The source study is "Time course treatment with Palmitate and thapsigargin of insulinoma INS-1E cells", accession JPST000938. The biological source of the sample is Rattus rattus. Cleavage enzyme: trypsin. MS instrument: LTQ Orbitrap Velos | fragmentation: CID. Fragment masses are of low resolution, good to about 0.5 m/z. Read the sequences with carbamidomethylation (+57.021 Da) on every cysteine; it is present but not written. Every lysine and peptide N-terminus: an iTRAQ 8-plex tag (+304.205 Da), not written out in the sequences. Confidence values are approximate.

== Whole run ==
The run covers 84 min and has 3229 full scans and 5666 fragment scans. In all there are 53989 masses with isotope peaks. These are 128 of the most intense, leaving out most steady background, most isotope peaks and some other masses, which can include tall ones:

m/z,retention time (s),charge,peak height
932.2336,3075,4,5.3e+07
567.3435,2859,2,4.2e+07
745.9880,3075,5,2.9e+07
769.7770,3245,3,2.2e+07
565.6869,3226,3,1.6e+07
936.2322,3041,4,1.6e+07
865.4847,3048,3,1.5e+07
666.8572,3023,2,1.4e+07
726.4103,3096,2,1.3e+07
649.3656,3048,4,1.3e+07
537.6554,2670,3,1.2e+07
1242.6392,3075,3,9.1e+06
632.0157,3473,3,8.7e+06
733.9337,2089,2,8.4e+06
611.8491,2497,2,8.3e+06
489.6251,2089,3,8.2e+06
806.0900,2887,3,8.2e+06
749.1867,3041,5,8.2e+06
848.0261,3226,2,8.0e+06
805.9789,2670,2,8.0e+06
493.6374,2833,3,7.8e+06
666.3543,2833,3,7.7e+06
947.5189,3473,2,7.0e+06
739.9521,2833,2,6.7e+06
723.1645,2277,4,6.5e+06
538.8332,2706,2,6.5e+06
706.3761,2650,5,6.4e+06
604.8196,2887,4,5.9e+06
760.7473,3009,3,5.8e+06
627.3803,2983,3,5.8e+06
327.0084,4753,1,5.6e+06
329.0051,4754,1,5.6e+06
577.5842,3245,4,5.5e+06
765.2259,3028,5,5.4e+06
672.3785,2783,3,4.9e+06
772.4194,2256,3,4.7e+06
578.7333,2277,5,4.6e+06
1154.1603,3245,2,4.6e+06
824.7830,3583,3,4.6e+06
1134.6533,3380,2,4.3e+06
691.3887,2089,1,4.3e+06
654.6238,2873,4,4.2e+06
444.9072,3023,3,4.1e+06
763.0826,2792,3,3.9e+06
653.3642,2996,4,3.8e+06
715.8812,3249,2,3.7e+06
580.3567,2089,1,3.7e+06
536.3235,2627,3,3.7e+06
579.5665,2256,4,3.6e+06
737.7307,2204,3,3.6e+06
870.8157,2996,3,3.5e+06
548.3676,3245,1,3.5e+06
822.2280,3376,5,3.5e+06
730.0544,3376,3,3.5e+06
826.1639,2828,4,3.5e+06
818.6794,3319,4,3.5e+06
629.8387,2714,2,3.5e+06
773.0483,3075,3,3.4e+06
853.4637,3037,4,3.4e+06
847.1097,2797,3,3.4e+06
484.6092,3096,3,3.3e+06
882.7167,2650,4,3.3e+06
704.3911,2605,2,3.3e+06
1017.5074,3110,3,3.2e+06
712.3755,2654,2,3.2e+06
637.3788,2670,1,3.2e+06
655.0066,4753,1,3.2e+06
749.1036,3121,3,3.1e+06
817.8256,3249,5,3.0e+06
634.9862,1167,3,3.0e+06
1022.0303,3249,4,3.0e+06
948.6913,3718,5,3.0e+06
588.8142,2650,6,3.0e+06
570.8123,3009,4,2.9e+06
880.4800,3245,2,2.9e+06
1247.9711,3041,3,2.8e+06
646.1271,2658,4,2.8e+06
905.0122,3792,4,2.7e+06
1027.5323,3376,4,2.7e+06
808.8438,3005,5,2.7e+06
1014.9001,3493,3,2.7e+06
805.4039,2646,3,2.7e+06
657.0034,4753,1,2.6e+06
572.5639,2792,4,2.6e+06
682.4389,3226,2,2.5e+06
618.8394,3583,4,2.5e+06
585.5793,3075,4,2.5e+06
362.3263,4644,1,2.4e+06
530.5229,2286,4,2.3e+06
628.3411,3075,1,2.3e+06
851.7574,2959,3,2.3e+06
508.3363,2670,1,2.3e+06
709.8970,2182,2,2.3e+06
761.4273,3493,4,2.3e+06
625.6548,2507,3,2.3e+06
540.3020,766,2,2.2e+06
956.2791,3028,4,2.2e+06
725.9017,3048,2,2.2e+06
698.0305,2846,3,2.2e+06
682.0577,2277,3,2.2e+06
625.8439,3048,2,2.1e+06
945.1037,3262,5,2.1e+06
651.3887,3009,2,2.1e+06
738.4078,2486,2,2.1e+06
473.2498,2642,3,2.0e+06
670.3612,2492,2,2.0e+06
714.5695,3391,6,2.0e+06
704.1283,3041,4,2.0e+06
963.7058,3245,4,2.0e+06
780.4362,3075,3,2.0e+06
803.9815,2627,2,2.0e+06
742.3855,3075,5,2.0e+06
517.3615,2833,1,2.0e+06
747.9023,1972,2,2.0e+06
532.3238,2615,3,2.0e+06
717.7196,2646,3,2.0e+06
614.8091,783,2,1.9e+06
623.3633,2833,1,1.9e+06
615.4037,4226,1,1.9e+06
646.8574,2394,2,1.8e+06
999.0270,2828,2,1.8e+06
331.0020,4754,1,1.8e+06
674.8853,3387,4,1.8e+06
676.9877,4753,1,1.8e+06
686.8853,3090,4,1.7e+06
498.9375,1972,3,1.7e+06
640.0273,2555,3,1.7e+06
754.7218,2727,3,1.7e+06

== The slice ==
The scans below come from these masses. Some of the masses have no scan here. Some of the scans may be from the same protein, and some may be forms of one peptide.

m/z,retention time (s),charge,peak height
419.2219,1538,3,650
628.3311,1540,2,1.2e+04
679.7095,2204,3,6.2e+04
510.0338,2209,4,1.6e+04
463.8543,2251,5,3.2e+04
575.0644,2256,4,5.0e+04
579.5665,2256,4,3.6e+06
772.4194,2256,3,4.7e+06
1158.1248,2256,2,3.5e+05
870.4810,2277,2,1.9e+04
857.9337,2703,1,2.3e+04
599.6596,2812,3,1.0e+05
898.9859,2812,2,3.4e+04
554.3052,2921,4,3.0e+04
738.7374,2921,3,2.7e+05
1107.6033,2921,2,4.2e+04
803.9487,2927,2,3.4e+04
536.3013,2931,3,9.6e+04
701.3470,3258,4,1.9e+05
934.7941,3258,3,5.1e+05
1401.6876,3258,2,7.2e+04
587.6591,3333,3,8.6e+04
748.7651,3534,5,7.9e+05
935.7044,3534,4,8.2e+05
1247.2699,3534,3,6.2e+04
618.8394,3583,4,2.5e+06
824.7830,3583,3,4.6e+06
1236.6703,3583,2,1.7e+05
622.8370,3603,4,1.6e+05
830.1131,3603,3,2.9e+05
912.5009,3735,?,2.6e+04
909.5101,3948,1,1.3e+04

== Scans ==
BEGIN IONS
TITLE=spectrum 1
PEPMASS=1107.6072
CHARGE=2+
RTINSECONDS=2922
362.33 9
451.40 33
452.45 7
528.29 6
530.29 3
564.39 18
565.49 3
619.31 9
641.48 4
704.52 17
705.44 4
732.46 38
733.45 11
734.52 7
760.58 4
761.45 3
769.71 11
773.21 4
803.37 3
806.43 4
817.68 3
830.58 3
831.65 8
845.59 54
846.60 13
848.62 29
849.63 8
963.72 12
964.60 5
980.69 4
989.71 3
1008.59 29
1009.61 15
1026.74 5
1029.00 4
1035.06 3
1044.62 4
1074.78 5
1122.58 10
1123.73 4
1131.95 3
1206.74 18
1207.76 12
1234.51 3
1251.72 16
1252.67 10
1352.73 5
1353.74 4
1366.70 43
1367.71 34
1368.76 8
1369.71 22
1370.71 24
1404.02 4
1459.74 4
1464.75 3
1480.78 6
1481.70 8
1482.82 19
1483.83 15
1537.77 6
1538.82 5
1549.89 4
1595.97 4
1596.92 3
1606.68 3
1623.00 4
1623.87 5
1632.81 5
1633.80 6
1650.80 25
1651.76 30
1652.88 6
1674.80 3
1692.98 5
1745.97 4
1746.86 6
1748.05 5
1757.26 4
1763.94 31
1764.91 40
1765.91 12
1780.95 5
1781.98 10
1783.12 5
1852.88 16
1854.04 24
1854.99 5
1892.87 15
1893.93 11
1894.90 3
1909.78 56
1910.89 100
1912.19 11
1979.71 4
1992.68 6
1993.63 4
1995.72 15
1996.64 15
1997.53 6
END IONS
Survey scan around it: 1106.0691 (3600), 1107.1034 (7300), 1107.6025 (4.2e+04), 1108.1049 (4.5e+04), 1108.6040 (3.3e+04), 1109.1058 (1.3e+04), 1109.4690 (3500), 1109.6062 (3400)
Matches:
#1 GPCIIYNEDNGIIK (99%)
Assignments:
- 451.40: y1
- 564.39: y2
- 734.52: y4
- 848.62: y5
- 963.72: y6
- 1206.74: y8
- 1369.71: y9
- 1482.82: y10
- 1595.97: y11
- 1852.88: y13
- 362.33: b1
- 619.31: b3
- 732.46: b4
- 845.59: b5
- 1008.59: b6
- 1122.58: b7
- 1251.72: b8
- 1366.70: b9
- 1480.78: b10
- 1537.77: b11
- 1650.80: b12
- 1763.94: b13
- 830.58: y5-H2O
- 831.65: y5-NH3
- 1074.78: y7-H2O
- 1352.73: y9-NH3
- 1464.75: y10-H2O
- 1632.81: b12-H2O
- 1633.80: b12-NH3
- 1745.97: b13-H2O
- 1746.86: b13-NH3
- 704.52: a4
- 980.69: a6
- 452.45: y1 13C
- 565.49: y2 13C
- 733.45: b4 13C
- 846.60: b5 13C
- 849.63: y5 13C
- 964.60: y6 13C
- 1009.61: b6 13C
- 1123.73: b7 13C
- 1207.76: y8 13C
- 1252.67: b8 13C
- 1353.74: y9-NH3 13C
- 1367.71: b9 13C
- 1483.83: y10 13C
- 1538.82: b11 13C
- 1596.92: y11 13C
- 1651.76: b12 13C
- 1748.05: b13-NH3 13C
- 1764.91: b13 13C

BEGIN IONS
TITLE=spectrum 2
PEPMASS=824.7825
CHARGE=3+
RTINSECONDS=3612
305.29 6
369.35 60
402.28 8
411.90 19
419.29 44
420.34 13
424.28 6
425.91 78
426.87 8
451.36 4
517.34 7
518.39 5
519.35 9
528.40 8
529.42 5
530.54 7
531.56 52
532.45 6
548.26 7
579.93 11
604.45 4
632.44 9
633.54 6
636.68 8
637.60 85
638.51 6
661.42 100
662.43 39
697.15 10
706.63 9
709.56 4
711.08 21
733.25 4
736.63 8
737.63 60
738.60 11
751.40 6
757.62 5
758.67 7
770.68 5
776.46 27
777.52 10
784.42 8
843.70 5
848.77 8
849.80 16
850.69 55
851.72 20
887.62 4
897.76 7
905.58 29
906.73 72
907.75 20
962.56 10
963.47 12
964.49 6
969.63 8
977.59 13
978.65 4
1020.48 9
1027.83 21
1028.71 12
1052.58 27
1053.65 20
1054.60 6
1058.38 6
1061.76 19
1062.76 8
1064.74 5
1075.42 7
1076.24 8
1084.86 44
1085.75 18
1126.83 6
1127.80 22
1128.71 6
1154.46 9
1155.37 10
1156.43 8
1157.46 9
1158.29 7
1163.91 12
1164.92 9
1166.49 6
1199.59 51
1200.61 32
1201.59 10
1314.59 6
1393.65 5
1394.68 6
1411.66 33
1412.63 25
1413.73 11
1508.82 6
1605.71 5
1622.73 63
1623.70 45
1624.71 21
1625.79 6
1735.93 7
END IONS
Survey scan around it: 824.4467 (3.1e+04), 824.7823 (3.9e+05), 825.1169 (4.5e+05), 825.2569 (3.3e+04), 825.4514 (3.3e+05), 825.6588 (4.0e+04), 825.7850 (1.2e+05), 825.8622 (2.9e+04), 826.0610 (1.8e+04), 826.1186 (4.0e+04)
Matches:
#1 KIPNPDFFEDLEPFR (99%)
Assignments:
- 419.29: y3
- 548.26: y4
- 661.42: y5
- 776.46: y6
- 905.58: y7
- 1052.58: y8
- 1199.59: y9
- 1314.59: y10
- 1411.66: y11
- 706.63: y11++
- 1622.73: y13
- 1735.93: y14
- 737.63: b1
- 369.35: b1++
- 850.69: b2
- 425.91: b2++
- 1061.76: b4
- 531.56: b4++
- 579.93: b5++
- 637.60: b6++
- 711.08: b7++
- 784.42: b8++
- 906.73: b10++
- 963.47: b11++
- 1027.83: b12++
- 1076.24: b13++
- 305.29: y2-NH3
- 402.28: y3-NH3
- 1393.65: y11-H2O
- 1394.68: y11-NH3
- 709.56: a1
- 420.34: y3 13C
- 662.43: y5 13C
- 738.60: b1 13C
- 777.52: y6 13C
- 851.72: b2 13C
- 1053.65: y8 13C
- 1062.76: b4 13C
- 1200.61: y9 13C
- 1412.63: y11 13C
- 1623.70: y13 13C

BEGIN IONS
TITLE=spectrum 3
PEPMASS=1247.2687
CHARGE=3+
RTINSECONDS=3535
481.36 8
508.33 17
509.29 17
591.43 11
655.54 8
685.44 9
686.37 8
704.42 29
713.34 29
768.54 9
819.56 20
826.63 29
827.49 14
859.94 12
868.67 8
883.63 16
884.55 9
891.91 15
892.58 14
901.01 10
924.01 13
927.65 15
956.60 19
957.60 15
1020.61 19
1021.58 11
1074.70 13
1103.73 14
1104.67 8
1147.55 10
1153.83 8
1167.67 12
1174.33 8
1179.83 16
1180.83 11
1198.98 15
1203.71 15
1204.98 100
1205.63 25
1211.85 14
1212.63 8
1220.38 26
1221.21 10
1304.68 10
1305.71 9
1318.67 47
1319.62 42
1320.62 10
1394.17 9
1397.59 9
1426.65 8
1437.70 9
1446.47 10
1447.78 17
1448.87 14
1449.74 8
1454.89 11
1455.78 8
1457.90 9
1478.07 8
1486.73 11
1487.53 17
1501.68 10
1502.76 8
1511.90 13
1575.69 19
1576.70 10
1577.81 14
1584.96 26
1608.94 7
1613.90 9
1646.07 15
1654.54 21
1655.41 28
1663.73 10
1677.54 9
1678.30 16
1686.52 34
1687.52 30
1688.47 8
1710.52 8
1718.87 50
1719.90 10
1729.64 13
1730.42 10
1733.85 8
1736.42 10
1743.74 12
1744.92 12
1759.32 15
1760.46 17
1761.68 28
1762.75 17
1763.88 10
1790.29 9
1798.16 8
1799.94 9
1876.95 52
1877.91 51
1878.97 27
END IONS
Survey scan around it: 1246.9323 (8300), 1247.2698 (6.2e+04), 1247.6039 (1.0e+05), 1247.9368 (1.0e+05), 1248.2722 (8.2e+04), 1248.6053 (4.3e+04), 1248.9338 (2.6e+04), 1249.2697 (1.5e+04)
Matches:
#1 GFGFITFEDEQSVDQAVNM(ox)HFHDIM(ox)GK (99%)
Assignments:
- 508.33: y2
- 655.54: y3
- 768.54: y4
- 883.63: y5
- 1020.61: y6
- 1167.67: y7
- 1304.68: y8
- 868.67: y12++
- 1147.55: y17++
- 1211.85: y18++
- 1457.90: y22++
- 509.29: b2
- 713.34: b4
- 826.63: b5
- 927.65: b6
- 1203.71: b8
- 1318.67: b9
- 1447.78: b10
- 1575.69: b11
- 1761.68: b13
- 1876.95: b14
- 1486.73: b23++
- 1718.87: y12-NH3
- 481.36: a2
- 827.49: b5 13C
- 884.55: y5 13C
- 1021.58: y6 13C
- 1305.71: y8 13C
- 1319.62: b9 13C
- 1448.87: b10 13C
- 1576.70: b11 13C
- 1719.90: y12-NH3 13C
- 1762.75: b13 13C
- 1877.91: b14 13C

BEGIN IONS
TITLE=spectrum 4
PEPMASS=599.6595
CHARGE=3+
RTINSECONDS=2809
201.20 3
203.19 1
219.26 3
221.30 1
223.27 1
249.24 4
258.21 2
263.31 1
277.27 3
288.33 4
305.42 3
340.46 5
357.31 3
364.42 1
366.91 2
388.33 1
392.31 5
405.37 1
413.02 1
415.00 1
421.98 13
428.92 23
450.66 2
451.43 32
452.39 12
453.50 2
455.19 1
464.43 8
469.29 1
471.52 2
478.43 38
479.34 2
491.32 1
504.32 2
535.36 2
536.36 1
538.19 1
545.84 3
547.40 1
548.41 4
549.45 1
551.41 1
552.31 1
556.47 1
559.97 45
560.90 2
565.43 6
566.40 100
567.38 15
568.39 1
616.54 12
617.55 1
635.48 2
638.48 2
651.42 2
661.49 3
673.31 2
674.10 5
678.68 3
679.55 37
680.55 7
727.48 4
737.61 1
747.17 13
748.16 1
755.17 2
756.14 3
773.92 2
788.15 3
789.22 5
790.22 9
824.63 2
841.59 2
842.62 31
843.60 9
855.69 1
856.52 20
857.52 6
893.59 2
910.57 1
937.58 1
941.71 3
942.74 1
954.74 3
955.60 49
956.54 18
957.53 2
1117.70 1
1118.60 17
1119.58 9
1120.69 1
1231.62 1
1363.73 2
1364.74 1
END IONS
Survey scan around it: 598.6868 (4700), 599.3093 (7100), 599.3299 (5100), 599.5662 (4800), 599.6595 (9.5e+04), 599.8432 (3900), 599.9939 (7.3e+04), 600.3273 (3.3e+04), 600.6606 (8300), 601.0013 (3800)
Matches:
#1 FM(ox)QEVYLDK (99%)
Assignments:
- 451.43: y1
- 566.40: y2
- 679.55: y3
- 340.46: y3++
- 842.62: y4
- 421.98: y4++
- 941.71: y5
- 471.52: y5++
- 727.48: b3
- 856.52: b4
- 428.92: b4++
- 955.60: b5
- 478.43: b5++
- 1118.60: b6
- 559.97: b6++
- 616.54: b7++
- 548.41: y2-H2O
- 661.49: y3-H2O
- 824.63: y4-H2O
- 549.45: y2-H2O 13C
- 567.38: y2 13C
- 680.55: y3 13C
- 843.60: y4 13C
- 857.52: b4 13C
- 942.74: y5 13C
- 956.54: b5 13C
- 1119.58: b6 13C

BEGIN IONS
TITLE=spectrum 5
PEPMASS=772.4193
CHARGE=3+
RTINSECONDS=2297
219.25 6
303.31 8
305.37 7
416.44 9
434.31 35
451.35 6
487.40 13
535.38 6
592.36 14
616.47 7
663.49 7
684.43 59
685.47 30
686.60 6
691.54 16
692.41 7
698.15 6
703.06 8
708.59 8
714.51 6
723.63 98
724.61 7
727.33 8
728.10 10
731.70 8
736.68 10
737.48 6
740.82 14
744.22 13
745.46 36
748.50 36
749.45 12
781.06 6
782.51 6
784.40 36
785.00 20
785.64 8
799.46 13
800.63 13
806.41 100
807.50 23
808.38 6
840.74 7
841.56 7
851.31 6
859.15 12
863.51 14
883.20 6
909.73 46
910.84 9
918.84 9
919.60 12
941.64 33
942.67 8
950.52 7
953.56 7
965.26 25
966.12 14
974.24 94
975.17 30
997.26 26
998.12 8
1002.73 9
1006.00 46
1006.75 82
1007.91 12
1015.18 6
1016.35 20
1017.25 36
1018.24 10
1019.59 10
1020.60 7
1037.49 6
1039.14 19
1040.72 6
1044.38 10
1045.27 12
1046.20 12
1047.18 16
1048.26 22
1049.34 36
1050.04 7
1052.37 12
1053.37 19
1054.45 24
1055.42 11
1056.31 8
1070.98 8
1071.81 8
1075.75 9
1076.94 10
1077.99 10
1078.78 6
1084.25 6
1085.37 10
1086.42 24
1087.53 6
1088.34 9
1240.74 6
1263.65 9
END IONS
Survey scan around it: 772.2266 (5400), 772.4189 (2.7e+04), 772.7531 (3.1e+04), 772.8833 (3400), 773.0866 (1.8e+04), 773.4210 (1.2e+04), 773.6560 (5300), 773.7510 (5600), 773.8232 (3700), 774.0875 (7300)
Matches:
#1 ETGVDLTKDNM(ox)ALQR (99%)
Assignments:
- 303.31: y2
- 416.44: y3
- 487.40: y4
- 748.50: y6
- 863.51: y7
- 941.64: y14++
- 434.31: b1
- 535.38: b2
- 592.36: b3
- 691.54: b4
- 806.41: b5
- 919.60: b6
- 784.40: b9++
- 950.52: b12++
- 1070.98: b14++
- 663.49: a4
- 692.41: b4 13C
- 749.45: y6 13C
- 807.50: b5 13C

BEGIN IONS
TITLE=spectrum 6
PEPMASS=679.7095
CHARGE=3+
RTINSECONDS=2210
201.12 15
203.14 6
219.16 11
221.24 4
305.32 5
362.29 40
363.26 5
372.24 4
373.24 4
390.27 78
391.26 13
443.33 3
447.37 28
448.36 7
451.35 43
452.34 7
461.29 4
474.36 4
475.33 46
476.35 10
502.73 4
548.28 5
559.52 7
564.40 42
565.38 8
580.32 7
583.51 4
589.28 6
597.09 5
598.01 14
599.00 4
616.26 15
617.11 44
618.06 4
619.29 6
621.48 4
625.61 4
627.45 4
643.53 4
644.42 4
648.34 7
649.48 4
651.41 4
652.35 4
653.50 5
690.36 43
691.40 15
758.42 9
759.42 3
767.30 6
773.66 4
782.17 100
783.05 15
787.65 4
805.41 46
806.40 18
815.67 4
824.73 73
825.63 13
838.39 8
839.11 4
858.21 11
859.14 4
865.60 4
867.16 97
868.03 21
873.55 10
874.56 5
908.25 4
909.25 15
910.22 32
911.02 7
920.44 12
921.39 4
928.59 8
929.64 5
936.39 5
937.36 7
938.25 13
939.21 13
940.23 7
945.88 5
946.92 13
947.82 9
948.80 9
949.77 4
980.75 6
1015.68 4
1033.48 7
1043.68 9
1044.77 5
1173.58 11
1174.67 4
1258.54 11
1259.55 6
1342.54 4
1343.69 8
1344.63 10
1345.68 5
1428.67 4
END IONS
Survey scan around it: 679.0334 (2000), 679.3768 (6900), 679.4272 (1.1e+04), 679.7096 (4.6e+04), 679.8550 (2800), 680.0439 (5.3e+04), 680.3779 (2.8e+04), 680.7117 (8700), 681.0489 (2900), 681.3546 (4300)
Matches:
#1 GIPKLDDANDAGSR (99%)
Assignments:
- 390.27: y4
- 619.29: y6
- 690.36: y7
- 805.41: y8
- 920.44: y9
- 1033.48: y10
- 782.17: y12++
- 838.39: y13++
- 362.29: b1
- 475.33: b2
- 617.11: b6++
- 824.73: b10++
- 372.24: y4-H2O
- 373.24: y4-NH3
- 447.37: a2
- 363.26: b1 13C
- 391.26: y4 13C
- 476.35: b2 13C
- 691.40: y7 13C
- 806.40: y8 13C
- 921.39: y9 13C

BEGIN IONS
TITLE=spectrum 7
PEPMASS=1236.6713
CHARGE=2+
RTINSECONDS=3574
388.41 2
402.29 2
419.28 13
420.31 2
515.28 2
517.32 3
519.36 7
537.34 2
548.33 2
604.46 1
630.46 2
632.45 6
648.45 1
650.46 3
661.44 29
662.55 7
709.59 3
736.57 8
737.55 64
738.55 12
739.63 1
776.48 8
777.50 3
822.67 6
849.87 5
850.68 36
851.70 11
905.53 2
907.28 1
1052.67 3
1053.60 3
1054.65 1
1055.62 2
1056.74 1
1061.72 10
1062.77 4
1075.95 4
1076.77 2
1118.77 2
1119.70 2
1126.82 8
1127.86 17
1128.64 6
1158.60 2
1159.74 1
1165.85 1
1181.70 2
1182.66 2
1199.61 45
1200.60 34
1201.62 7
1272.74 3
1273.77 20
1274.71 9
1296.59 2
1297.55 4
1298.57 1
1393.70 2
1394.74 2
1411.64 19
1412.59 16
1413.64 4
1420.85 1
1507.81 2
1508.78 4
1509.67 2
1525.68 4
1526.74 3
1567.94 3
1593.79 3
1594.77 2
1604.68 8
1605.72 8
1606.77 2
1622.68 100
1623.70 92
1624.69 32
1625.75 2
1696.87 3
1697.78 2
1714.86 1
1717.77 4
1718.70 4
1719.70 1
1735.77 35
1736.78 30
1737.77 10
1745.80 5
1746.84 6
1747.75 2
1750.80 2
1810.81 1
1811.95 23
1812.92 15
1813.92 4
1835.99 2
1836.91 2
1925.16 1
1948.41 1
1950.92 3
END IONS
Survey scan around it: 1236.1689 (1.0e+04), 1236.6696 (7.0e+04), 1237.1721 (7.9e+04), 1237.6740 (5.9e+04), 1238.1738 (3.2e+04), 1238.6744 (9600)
Same neutral mass as scan 2, in a different charge state. The peaks in common include that scan's y4, y5, y6, y8, y9, y11, y13 and y14.
Matches:
#1 KIPNPDFFEDLEPFR (99%)
Assignments:
- 419.28: y3
- 548.33: y4
- 661.44: y5
- 776.48: y6
- 1052.67: y8
- 1199.61: y9
- 1411.64: y11
- 1525.68: y12
- 1622.68: y13
- 1735.77: y14
- 737.55: b1
- 850.68: b2
- 1061.72: b4
- 1273.77: b6
- 1420.85: b7
- 1567.94: b8
- 1696.87: b9
- 1811.95: b10
- 1181.70: y9-H2O
- 1297.55: y10-NH3
- 1393.70: y11-H2O
- 1508.78: y12-NH3
- 1604.68: y13-H2O
- 1717.77: y14-H2O
- 709.59: a1
- 822.67: a2
- 420.31: y3 13C
- 662.55: y5 13C
- 738.55: b1 13C
- 777.50: y6 13C
- 851.70: b2 13C
- 1053.60: y8 13C
- 1062.77: b4 13C
- 1200.60: y9 13C
- 1274.71: b6 13C
- 1298.57: y10-NH3 13C
- 1412.59: y11 13C
- 1509.67: y12-NH3 13C
- 1526.74: y12 13C
- 1623.70: y13 13C
- 1697.78: b9 13C
- 1718.70: y14-H2O 13C
- 1736.78: y14 13C
- 1812.92: b10 13C

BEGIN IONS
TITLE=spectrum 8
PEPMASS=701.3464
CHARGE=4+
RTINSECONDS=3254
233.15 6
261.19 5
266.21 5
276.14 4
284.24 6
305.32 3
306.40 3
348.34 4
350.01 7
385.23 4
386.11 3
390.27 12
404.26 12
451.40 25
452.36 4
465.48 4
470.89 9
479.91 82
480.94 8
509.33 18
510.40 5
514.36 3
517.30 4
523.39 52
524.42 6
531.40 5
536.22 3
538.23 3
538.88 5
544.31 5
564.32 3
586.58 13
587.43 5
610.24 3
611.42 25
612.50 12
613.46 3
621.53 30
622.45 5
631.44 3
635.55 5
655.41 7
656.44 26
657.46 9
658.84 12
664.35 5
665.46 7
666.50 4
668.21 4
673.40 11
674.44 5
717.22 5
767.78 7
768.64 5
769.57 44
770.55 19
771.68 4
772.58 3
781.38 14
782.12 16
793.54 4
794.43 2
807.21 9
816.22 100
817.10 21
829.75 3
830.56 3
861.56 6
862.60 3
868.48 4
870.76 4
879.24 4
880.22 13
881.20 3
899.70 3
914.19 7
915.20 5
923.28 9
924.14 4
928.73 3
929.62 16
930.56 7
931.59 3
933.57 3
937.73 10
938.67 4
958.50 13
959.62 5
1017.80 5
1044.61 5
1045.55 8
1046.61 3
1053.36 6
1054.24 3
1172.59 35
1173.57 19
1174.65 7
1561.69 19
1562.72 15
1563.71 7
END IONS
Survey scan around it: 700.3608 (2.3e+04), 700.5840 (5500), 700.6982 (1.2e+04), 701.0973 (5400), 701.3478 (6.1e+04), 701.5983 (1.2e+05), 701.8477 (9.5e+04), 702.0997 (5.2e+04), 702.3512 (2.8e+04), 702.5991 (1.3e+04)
Matches:
#1 GFFICDQPYEPVSPYSCK (99%)
Assignments:
- 451.40: y1
- 611.42: y2
- 861.56: y4
- 958.50: y5
- 479.91: y5++
- 1045.55: y6
- 523.39: y6++
- 621.53: y8++
- 816.22: y11++
- 880.22: y12++
- 937.73: y13++
- 509.33: b2
- 656.44: b3
- 769.57: b4
- 929.62: b5
- 1044.61: b6
- 1172.59: b7
- 1561.69: b10
- 781.38: b10++
- 923.28: b13++
- 807.21: y11-H2O++
- 452.36: y1 13C
- 510.40: b2 13C
- 612.50: y2 13C
- 657.46: b3 13C
- 770.55: b4 13C
- 862.60: y4 13C
- 930.56: b5 13C
- 959.62: y5 13C
- 1046.61: y6 13C
- 1173.57: b7 13C
- 1562.72: b10 13C

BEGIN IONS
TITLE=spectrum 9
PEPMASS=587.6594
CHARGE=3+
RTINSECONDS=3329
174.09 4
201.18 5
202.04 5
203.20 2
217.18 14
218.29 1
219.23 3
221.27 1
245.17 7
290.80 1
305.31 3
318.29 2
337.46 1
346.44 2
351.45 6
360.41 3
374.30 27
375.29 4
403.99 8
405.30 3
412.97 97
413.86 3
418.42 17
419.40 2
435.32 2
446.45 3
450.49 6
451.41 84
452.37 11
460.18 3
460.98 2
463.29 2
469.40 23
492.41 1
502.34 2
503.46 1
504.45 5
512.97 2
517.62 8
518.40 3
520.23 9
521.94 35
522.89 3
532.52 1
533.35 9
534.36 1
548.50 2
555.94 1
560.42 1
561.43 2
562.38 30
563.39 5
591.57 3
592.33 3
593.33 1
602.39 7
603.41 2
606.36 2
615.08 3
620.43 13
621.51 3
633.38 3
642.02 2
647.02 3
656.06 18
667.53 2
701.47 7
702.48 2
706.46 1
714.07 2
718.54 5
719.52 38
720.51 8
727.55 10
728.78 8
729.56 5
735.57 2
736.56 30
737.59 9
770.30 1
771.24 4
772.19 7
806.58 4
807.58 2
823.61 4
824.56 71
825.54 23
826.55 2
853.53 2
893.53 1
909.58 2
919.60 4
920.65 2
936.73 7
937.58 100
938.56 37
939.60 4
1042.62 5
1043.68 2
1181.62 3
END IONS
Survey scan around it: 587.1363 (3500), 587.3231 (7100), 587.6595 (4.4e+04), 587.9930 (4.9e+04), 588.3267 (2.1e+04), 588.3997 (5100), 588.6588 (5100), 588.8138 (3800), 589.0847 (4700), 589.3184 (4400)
Matches:
#1 IDSVW(diox)PFEK (90%)
Assignments:
- 451.41: y1
- 727.55: y3
- 824.56: y4
- 412.97: y4++
- 1042.62: y5
- 521.94: y5++
- 615.08: y7++
- 418.42: b1
- 533.35: b2
- 620.43: b3
- 719.52: b4
- 360.41: b4++
- 937.58: b5
- 469.40: b5++
- 517.62: b6++
- 1181.62: b7
- 591.57: b7++
- 656.06: b8++
- 806.58: y4-H2O
- 403.99: y4-H2O++
- 602.39: b3-H2O
- 701.47: b4-H2O
- 919.60: b5-H2O
- 562.38: y6-H2O++ or y2-H2O
- 419.40: b1 13C
- 452.37: y1 13C
- 534.36: b2 13C
- 603.41: b3-H2O 13C
- 621.51: b3 13C
- 702.48: b4-H2O 13C
- 720.51: b4 13C
- 807.58: y4-H2O 13C
- 825.54: y4 13C
- 920.65: b5-H2O 13C
- 938.56: b5 13C
- 1043.68: y5 13C

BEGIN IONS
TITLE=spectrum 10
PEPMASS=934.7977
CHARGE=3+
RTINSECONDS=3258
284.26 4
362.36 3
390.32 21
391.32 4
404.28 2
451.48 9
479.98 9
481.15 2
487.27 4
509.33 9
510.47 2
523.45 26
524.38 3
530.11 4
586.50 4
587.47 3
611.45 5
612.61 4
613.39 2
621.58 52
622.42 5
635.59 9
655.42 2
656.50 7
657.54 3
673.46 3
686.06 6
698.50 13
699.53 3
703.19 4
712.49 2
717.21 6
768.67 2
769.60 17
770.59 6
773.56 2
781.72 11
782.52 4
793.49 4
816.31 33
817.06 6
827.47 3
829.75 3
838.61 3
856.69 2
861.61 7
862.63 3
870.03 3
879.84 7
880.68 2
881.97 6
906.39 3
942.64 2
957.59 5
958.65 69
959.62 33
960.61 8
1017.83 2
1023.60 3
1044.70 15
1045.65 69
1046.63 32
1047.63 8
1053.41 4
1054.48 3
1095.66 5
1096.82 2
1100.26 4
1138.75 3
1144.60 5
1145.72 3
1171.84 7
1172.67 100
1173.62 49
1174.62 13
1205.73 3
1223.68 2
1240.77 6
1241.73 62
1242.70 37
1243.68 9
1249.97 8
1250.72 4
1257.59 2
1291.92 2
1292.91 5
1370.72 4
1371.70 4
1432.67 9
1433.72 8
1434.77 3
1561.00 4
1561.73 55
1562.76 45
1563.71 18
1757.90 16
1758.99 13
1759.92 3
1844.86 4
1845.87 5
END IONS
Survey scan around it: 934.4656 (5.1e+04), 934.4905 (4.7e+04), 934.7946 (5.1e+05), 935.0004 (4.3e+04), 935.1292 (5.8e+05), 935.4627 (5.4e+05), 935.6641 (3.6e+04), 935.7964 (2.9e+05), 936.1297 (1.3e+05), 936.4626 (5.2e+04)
Same neutral mass as scan 8, in a different charge state and at about the same time. Recurring here: scan 8's y2, y4, y5, y5++, y6, y6++, y8++ and y11++.
Matches:
#1 GFFICDQPYEPVSPYSCK (99%)
Assignments:
- 451.48: y1
- 611.45: y2
- 698.50: y3
- 861.61: y4
- 958.65: y5
- 479.98: y5++
- 1045.65: y6
- 523.45: y6++
- 1241.73: y8
- 621.58: y8++
- 1370.72: y9
- 686.06: y9++
- 816.31: y11++
- 1017.83: y14++
- 362.36: b1
- 509.33: b2
- 656.50: b3
- 769.60: b4
- 1044.70: b6
- 1172.67: b7
- 635.59: b8++
- 1432.67: b9
- 1561.73: b10
- 781.72: b10++
- 1757.90: b12
- 510.47: b2 13C
- 657.54: b3 13C
- 699.53: y3 13C
- 770.59: b4 13C
- 862.63: y4 13C
- 959.62: y5 13C
- 1046.63: y6 13C
- 1173.62: b7 13C
- 1242.70: y8 13C
- 1371.70: y9 13C
- 1433.72: b9 13C
- 1562.76: b10 13C

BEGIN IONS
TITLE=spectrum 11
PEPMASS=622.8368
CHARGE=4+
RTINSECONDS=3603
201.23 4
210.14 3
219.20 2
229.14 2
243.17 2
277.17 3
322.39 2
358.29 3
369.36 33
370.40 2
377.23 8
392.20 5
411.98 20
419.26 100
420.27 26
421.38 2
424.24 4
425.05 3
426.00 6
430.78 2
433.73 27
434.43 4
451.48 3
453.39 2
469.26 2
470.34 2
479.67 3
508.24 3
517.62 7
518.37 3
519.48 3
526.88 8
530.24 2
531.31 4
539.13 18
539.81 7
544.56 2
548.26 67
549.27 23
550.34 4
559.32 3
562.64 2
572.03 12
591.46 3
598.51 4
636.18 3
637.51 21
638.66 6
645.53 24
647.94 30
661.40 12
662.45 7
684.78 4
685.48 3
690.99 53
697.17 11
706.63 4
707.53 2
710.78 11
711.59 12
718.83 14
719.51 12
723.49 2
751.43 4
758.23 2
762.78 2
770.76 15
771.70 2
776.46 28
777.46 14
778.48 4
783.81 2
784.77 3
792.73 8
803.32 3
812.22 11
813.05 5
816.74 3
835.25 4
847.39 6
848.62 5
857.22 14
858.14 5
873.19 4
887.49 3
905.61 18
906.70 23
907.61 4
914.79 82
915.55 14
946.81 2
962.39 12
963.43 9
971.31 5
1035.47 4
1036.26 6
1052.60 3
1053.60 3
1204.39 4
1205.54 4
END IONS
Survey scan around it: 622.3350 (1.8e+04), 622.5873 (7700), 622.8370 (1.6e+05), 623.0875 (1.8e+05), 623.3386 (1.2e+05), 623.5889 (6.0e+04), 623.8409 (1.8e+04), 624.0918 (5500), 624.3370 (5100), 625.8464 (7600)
Against scan 7, this peptide measures about 15.99 Da heavier. Shared peaks include that scan's y3, y4, y5, y6 and y8.
Matches:
#1 KIP(ox)NPDFFEDLEPFR (60%)
#2 KIPNP(ox)DFFEDLEPFR (10%)
#3 other (30%)
The site of the modification is ambiguous.
Assignments (top candidate):
- 419.26: y3
- 548.26: y4
- 661.40: y5
- 776.46: y6
- 453.39: y7++
- 1052.60: y8
- 526.88: y8++
- 369.36: b1++
- 645.53: b6++
- 718.83: b7++
- 792.73: b8++
- 857.22: b9++
- 914.79: b10++
- 531.31: y4-NH3
- 905.61: y7 or b10-H2O++
- 420.27: y3 13C
- 549.27: y4 13C
- 777.46: y6 13C

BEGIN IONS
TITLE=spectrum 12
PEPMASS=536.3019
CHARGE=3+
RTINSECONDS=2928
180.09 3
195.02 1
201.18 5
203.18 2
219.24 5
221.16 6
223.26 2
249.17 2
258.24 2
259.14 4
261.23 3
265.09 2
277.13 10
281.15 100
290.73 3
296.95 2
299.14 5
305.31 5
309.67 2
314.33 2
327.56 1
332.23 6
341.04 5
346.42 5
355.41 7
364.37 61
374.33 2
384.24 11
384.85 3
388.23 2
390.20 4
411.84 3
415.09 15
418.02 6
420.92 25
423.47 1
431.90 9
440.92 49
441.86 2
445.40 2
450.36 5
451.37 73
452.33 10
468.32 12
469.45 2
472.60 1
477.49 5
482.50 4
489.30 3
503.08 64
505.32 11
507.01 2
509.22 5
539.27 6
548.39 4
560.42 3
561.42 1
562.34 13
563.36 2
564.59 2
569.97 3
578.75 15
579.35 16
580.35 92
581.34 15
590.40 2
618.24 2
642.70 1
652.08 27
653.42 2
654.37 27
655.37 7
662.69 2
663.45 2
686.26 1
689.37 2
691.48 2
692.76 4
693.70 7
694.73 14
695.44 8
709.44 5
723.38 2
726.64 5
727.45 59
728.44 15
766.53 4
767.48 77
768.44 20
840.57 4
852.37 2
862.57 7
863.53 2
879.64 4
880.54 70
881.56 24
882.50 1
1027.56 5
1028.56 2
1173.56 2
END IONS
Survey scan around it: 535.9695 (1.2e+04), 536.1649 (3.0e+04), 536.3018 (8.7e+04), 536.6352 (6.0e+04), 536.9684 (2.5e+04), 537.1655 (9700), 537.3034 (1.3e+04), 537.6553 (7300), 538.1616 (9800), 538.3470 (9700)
Matches:
#1 YADLLM(ox)EK (99%)
Assignments:
- 451.37: y1
- 580.35: y2
- 290.73: y2++
- 727.45: y3
- 364.37: y3++
- 840.57: y4
- 420.92: y4++
- 477.49: y5++
- 468.32: b1
- 539.27: b2
- 654.37: b3
- 767.48: b4
- 384.24: b4++
- 880.54: b5
- 440.92: b5++
- 1027.56: b6
- 578.75: b7++
- 562.34: y2-H2O
- 709.44: y3-H2O
- 862.57: b5-H2O
- 431.90: b5-H2O++
- 505.32: b6-H2O++
- 452.33: y1 13C
- 469.45: b1 13C
- 581.34: y2 13C
- 655.37: b3 13C
- 728.44: y3 13C
- 768.44: b4 13C
- 863.53: b5-H2O 13C
- 881.56: b5 13C
- 1028.56: b6 13C

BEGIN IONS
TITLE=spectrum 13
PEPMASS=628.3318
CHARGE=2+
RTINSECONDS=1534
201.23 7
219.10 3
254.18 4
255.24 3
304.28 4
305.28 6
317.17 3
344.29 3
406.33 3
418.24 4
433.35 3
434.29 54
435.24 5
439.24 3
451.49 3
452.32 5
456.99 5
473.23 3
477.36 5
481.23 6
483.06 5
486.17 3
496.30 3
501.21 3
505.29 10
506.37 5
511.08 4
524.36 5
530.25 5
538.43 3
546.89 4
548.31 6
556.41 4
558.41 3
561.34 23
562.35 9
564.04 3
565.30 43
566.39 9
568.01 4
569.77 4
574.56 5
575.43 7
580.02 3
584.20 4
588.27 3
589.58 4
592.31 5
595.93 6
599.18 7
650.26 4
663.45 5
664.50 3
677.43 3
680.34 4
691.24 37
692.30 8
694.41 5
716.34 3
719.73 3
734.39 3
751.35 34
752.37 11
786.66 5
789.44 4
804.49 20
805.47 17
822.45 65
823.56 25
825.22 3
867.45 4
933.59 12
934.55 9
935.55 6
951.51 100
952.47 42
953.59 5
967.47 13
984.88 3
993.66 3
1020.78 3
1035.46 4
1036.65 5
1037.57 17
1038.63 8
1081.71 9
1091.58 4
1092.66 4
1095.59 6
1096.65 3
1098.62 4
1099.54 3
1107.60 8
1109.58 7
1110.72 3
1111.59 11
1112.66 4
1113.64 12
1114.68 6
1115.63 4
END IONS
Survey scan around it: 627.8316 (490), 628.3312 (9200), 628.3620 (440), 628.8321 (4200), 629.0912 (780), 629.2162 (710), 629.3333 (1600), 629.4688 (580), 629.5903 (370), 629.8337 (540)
Matches:
#1 EAGELYNR (99%)
Assignments:
- 452.32: y3
- 565.30: y4
- 694.41: y5
- 751.35: y6
- 822.45: y7
- 434.29: b1
- 505.29: b2
- 562.35: b3
- 691.24: b4
- 804.49: b5
- 967.47: b6
- 1081.71: b7
- 548.31: y4-NH3
- 734.39: y6-NH3
- 406.33: a1
- 477.36: a2
- 566.39: y4 13C
- 692.30: b4 13C
- 752.37: y6 13C
- 823.56: y7 13C

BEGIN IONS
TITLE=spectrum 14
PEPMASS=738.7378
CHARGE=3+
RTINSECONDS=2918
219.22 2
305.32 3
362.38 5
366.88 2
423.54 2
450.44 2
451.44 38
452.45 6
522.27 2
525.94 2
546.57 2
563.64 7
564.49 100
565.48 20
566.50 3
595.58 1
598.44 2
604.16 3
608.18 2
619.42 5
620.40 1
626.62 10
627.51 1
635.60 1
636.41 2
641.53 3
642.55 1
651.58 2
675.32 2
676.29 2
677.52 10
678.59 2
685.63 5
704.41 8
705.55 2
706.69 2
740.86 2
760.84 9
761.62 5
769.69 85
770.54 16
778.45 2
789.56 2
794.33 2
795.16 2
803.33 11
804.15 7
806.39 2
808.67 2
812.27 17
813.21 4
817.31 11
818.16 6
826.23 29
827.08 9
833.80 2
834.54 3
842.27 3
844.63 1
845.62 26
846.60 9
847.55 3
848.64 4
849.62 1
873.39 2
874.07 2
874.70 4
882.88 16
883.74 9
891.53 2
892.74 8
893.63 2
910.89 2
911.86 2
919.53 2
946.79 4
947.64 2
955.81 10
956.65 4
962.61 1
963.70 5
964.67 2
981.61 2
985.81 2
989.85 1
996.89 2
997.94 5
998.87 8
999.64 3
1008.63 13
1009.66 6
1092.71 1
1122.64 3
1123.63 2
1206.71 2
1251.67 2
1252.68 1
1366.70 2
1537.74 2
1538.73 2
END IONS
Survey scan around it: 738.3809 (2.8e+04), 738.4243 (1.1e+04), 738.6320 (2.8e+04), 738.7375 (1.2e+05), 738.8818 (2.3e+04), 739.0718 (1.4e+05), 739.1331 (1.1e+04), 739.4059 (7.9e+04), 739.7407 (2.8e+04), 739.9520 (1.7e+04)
The same neutral mass as scan 1, at another charge and at about the same time. The peaks in common include scan 1's b7, b8, b9, y1, y2, y5, y6 and y8.
Matches:
#1 GPCIIYNEDNGIIK (99%)
Assignments:
- 451.44: y1
- 564.49: y2
- 677.52: y3
- 848.64: y5
- 963.70: y6
- 1092.71: y7
- 1206.71: y8
- 604.16: y8++
- 685.63: y9++
- 362.38: b1
- 619.42: b3
- 845.62: b5
- 1008.63: b6
- 1122.64: b7
- 1251.67: b8
- 626.62: b8++
- 1366.70: b9
- 769.69: b11++
- 826.23: b12++
- 882.88: b13++
- 817.31: b12-H2O++
- 760.84: b11-H2O++ or b11-NH3++
- 452.45: y1 13C
- 565.48: y2 13C
- 620.40: b3 13C
- 678.59: y3 13C
- 846.60: b5 13C
- 849.62: y5 13C
- 964.67: y6 13C
- 1009.66: b6 13C
- 1123.63: b7 13C
- 1252.68: b8 13C

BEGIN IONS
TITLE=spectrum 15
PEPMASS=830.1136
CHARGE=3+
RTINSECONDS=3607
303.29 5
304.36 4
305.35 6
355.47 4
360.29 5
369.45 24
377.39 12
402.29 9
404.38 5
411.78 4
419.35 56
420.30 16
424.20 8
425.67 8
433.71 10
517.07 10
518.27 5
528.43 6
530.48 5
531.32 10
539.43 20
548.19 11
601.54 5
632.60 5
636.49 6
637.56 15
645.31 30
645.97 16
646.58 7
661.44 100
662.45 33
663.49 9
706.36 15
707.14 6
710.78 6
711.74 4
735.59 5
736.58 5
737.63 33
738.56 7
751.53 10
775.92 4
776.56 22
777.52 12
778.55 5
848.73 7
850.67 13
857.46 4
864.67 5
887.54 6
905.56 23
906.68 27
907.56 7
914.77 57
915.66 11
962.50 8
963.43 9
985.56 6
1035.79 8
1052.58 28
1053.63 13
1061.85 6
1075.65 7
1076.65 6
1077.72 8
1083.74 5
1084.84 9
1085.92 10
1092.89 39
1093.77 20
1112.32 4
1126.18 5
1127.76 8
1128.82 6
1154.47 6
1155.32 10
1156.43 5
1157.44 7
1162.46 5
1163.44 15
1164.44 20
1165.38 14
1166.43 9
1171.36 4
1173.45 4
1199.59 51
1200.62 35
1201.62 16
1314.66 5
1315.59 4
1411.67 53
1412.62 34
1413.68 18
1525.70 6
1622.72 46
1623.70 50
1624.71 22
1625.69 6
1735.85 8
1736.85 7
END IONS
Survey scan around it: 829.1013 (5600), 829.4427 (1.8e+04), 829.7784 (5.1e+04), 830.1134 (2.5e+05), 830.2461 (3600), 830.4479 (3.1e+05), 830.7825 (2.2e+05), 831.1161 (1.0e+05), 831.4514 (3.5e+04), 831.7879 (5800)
Relative to scan 7, this peptide measures about 15.99 Da heavier. Recurring here: that scan's b2, y3, y5, y6, y8, y9, y11 and y12. Moved by the same mass: scan 7's b4 to 1077.72.
Matches:
#1 KIP(ox)NPDFFEDLEPFR (70%)
#2 other (30%)
Assignments:
- 419.35: y3
- 661.44: y5
- 776.56: y6
- 905.56: y7
- 1052.58: y8
- 1199.59: y9
- 1314.66: y10
- 1411.67: y11
- 706.36: y11++
- 1525.70: y12
- 737.63: b1
- 369.45: b1++
- 850.67: b2
- 1077.72: b4
- 539.43: b4++
- 645.31: b6++
- 914.77: b10++
- 1035.79: b12++
- 402.29: y3-NH3
- 531.32: y4-NH3
- 887.54: y7-H2O
- 420.30: y3 13C
- 662.45: y5 13C
- 738.56: b1 13C
- 777.52: y6 13C
- 1053.63: y8 13C
- 1200.62: y9 13C
- 1315.59: y10 13C
- 1412.62: y11 13C

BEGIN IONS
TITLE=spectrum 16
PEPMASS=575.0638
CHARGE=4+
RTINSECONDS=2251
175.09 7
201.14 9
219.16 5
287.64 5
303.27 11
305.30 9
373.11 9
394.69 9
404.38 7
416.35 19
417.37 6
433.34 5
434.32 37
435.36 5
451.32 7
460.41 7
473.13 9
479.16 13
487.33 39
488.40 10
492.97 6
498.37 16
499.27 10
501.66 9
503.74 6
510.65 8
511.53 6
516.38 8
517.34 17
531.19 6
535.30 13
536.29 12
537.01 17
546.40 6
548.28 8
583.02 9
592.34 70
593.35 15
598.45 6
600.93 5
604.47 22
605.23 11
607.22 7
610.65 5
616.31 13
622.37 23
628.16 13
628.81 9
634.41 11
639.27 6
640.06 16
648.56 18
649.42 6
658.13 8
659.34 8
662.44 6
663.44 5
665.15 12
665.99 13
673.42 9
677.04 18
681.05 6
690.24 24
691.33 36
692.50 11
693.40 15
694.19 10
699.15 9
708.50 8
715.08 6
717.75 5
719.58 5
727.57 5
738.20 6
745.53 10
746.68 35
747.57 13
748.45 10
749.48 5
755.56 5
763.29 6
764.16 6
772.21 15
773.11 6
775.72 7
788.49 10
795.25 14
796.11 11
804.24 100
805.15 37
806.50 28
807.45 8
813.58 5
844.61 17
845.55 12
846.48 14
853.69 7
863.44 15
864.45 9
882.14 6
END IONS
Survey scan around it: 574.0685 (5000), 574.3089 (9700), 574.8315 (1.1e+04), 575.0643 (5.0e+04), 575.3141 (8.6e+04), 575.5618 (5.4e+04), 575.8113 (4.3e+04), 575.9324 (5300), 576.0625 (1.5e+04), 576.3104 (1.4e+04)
Compared with scan 5, this peptide measures about 18.01 Da lighter. Shared peaks include scan 5's b2, b3, b4, y2, y3, y4, y6 and y7. Shifted by that mass: scan 5's b5 to 788.49.
Matches:
#1 ETGVD(-h2o)LTKDNM(ox)ALQR (50%)
#2 ETGVDLT(-h2o)KDNM(ox)ALQR (35%)
#3 other (15%)
The site of the modification is ambiguous.
Assignments (top candidate):
- 175.09: y1
- 303.27: y2
- 416.35: y3
- 487.33: y4
- 634.41: y5
- 748.45: y6
- 863.44: y7
- 648.56: y8++
- 699.15: y9++
- 755.56: y10++
- 804.24: y11++
- 853.69: y12++
- 882.14: y13++
- 434.32: b1
- 535.30: b2
- 592.34: b3
- 691.33: b4
- 788.49: b5
- 746.68: y10-H2O++
- 517.34: b2-H2O
- 673.42: b4-H2O
- 417.37: y3 13C
- 435.36: b1 13C
- 488.40: y4 13C
- 593.35: b3 13C
- 692.50: b4 13C
- 749.48: y6 13C
- 864.45: y7 13C

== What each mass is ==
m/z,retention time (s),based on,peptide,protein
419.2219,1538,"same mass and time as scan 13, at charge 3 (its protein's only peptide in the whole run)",EAGELYNR,Pdcd11 (rests on one peptide)
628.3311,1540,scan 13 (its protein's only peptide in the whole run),EAGELYNR,Pdcd11 (rests on one peptide)
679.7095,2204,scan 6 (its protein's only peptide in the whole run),GIPKLDDANDAGSR,Top2a (rests on one peptide)
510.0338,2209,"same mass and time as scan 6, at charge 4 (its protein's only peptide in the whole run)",GIPKLDDANDAGSR,Top2a (rests on one peptide)
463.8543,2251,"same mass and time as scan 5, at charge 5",ETGVDLTKDNM(ox)ALQR,Hspa9
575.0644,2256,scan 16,ETGVD(-h2o)LTKDNM(ox)ALQR (site uncertain),Hspa9
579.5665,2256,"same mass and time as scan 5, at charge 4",ETGVDLTKDNM(ox)ALQR,Hspa9
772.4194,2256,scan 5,ETGVDLTKDNM(ox)ALQR,Hspa9
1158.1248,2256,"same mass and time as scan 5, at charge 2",ETGVDLTKDNM(ox)ALQR,Hspa9
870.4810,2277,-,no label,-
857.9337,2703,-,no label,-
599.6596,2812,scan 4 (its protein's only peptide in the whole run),FM(ox)QEVYLDK,Gnl3l (rests on one peptide)
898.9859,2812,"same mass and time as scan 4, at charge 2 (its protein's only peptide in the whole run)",FM(ox)QEVYLDK,Gnl3l (rests on one peptide)
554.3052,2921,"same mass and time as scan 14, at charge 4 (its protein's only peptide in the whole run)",GPCIIYNEDNGIIK,Rpl4 (rests on one peptide)
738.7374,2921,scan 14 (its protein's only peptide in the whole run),GPCIIYNEDNGIIK,Rpl4 (rests on one peptide)
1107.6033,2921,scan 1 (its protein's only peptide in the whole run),GPCIIYNEDNGIIK,Rpl4 (rests on one peptide)
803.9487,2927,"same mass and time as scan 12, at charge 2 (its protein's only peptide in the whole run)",YADLLM(ox)EK,Cdc5l (rests on one peptide)
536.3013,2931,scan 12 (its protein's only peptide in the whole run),YADLLM(ox)EK,Cdc5l (rests on one peptide)
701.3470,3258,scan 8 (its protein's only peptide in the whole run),GFFICDQPYEPVSPYSCK,Eprs1 (rests on one peptide)
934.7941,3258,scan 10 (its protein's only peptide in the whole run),GFFICDQPYEPVSPYSCK,Eprs1 (rests on one peptide)
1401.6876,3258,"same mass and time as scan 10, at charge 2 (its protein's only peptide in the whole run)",GFFICDQPYEPVSPYSCK,Eprs1 (rests on one peptide)
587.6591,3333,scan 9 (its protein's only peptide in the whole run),IDSVW(diox)PFEK,Vat1 (rests on one peptide)
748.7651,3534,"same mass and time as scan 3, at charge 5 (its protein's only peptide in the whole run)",GFGFITFEDEQSVDQAVNM(ox)HFHDIM(ox)GK,Dazap1 (rests on one peptide)
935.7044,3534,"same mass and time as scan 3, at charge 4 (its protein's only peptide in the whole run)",GFGFITFEDEQSVDQAVNM(ox)HFHDIM(ox)GK,Dazap1 (rests on one peptide)
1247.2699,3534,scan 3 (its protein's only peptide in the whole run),GFGFITFEDEQSVDQAVNM(ox)HFHDIM(ox)GK,Dazap1 (rests on one peptide)
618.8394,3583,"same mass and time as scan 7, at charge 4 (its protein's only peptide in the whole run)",KIPNPDFFEDLEPFR,Canx (rests on one peptide)
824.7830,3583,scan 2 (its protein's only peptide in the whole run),KIPNPDFFEDLEPFR,Canx (rests on one peptide)
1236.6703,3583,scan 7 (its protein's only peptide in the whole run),KIPNPDFFEDLEPFR,Canx (rests on one peptide)
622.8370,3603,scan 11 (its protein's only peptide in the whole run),KIP(ox)NPDFFEDLEPFR (uncertain),"Canx, if the peptide is right (rests on one peptide)"
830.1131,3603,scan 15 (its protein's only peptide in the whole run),KIP(ox)NPDFFEDLEPFR (uncertain),"Canx, if the peptide is right (rests on one peptide)"
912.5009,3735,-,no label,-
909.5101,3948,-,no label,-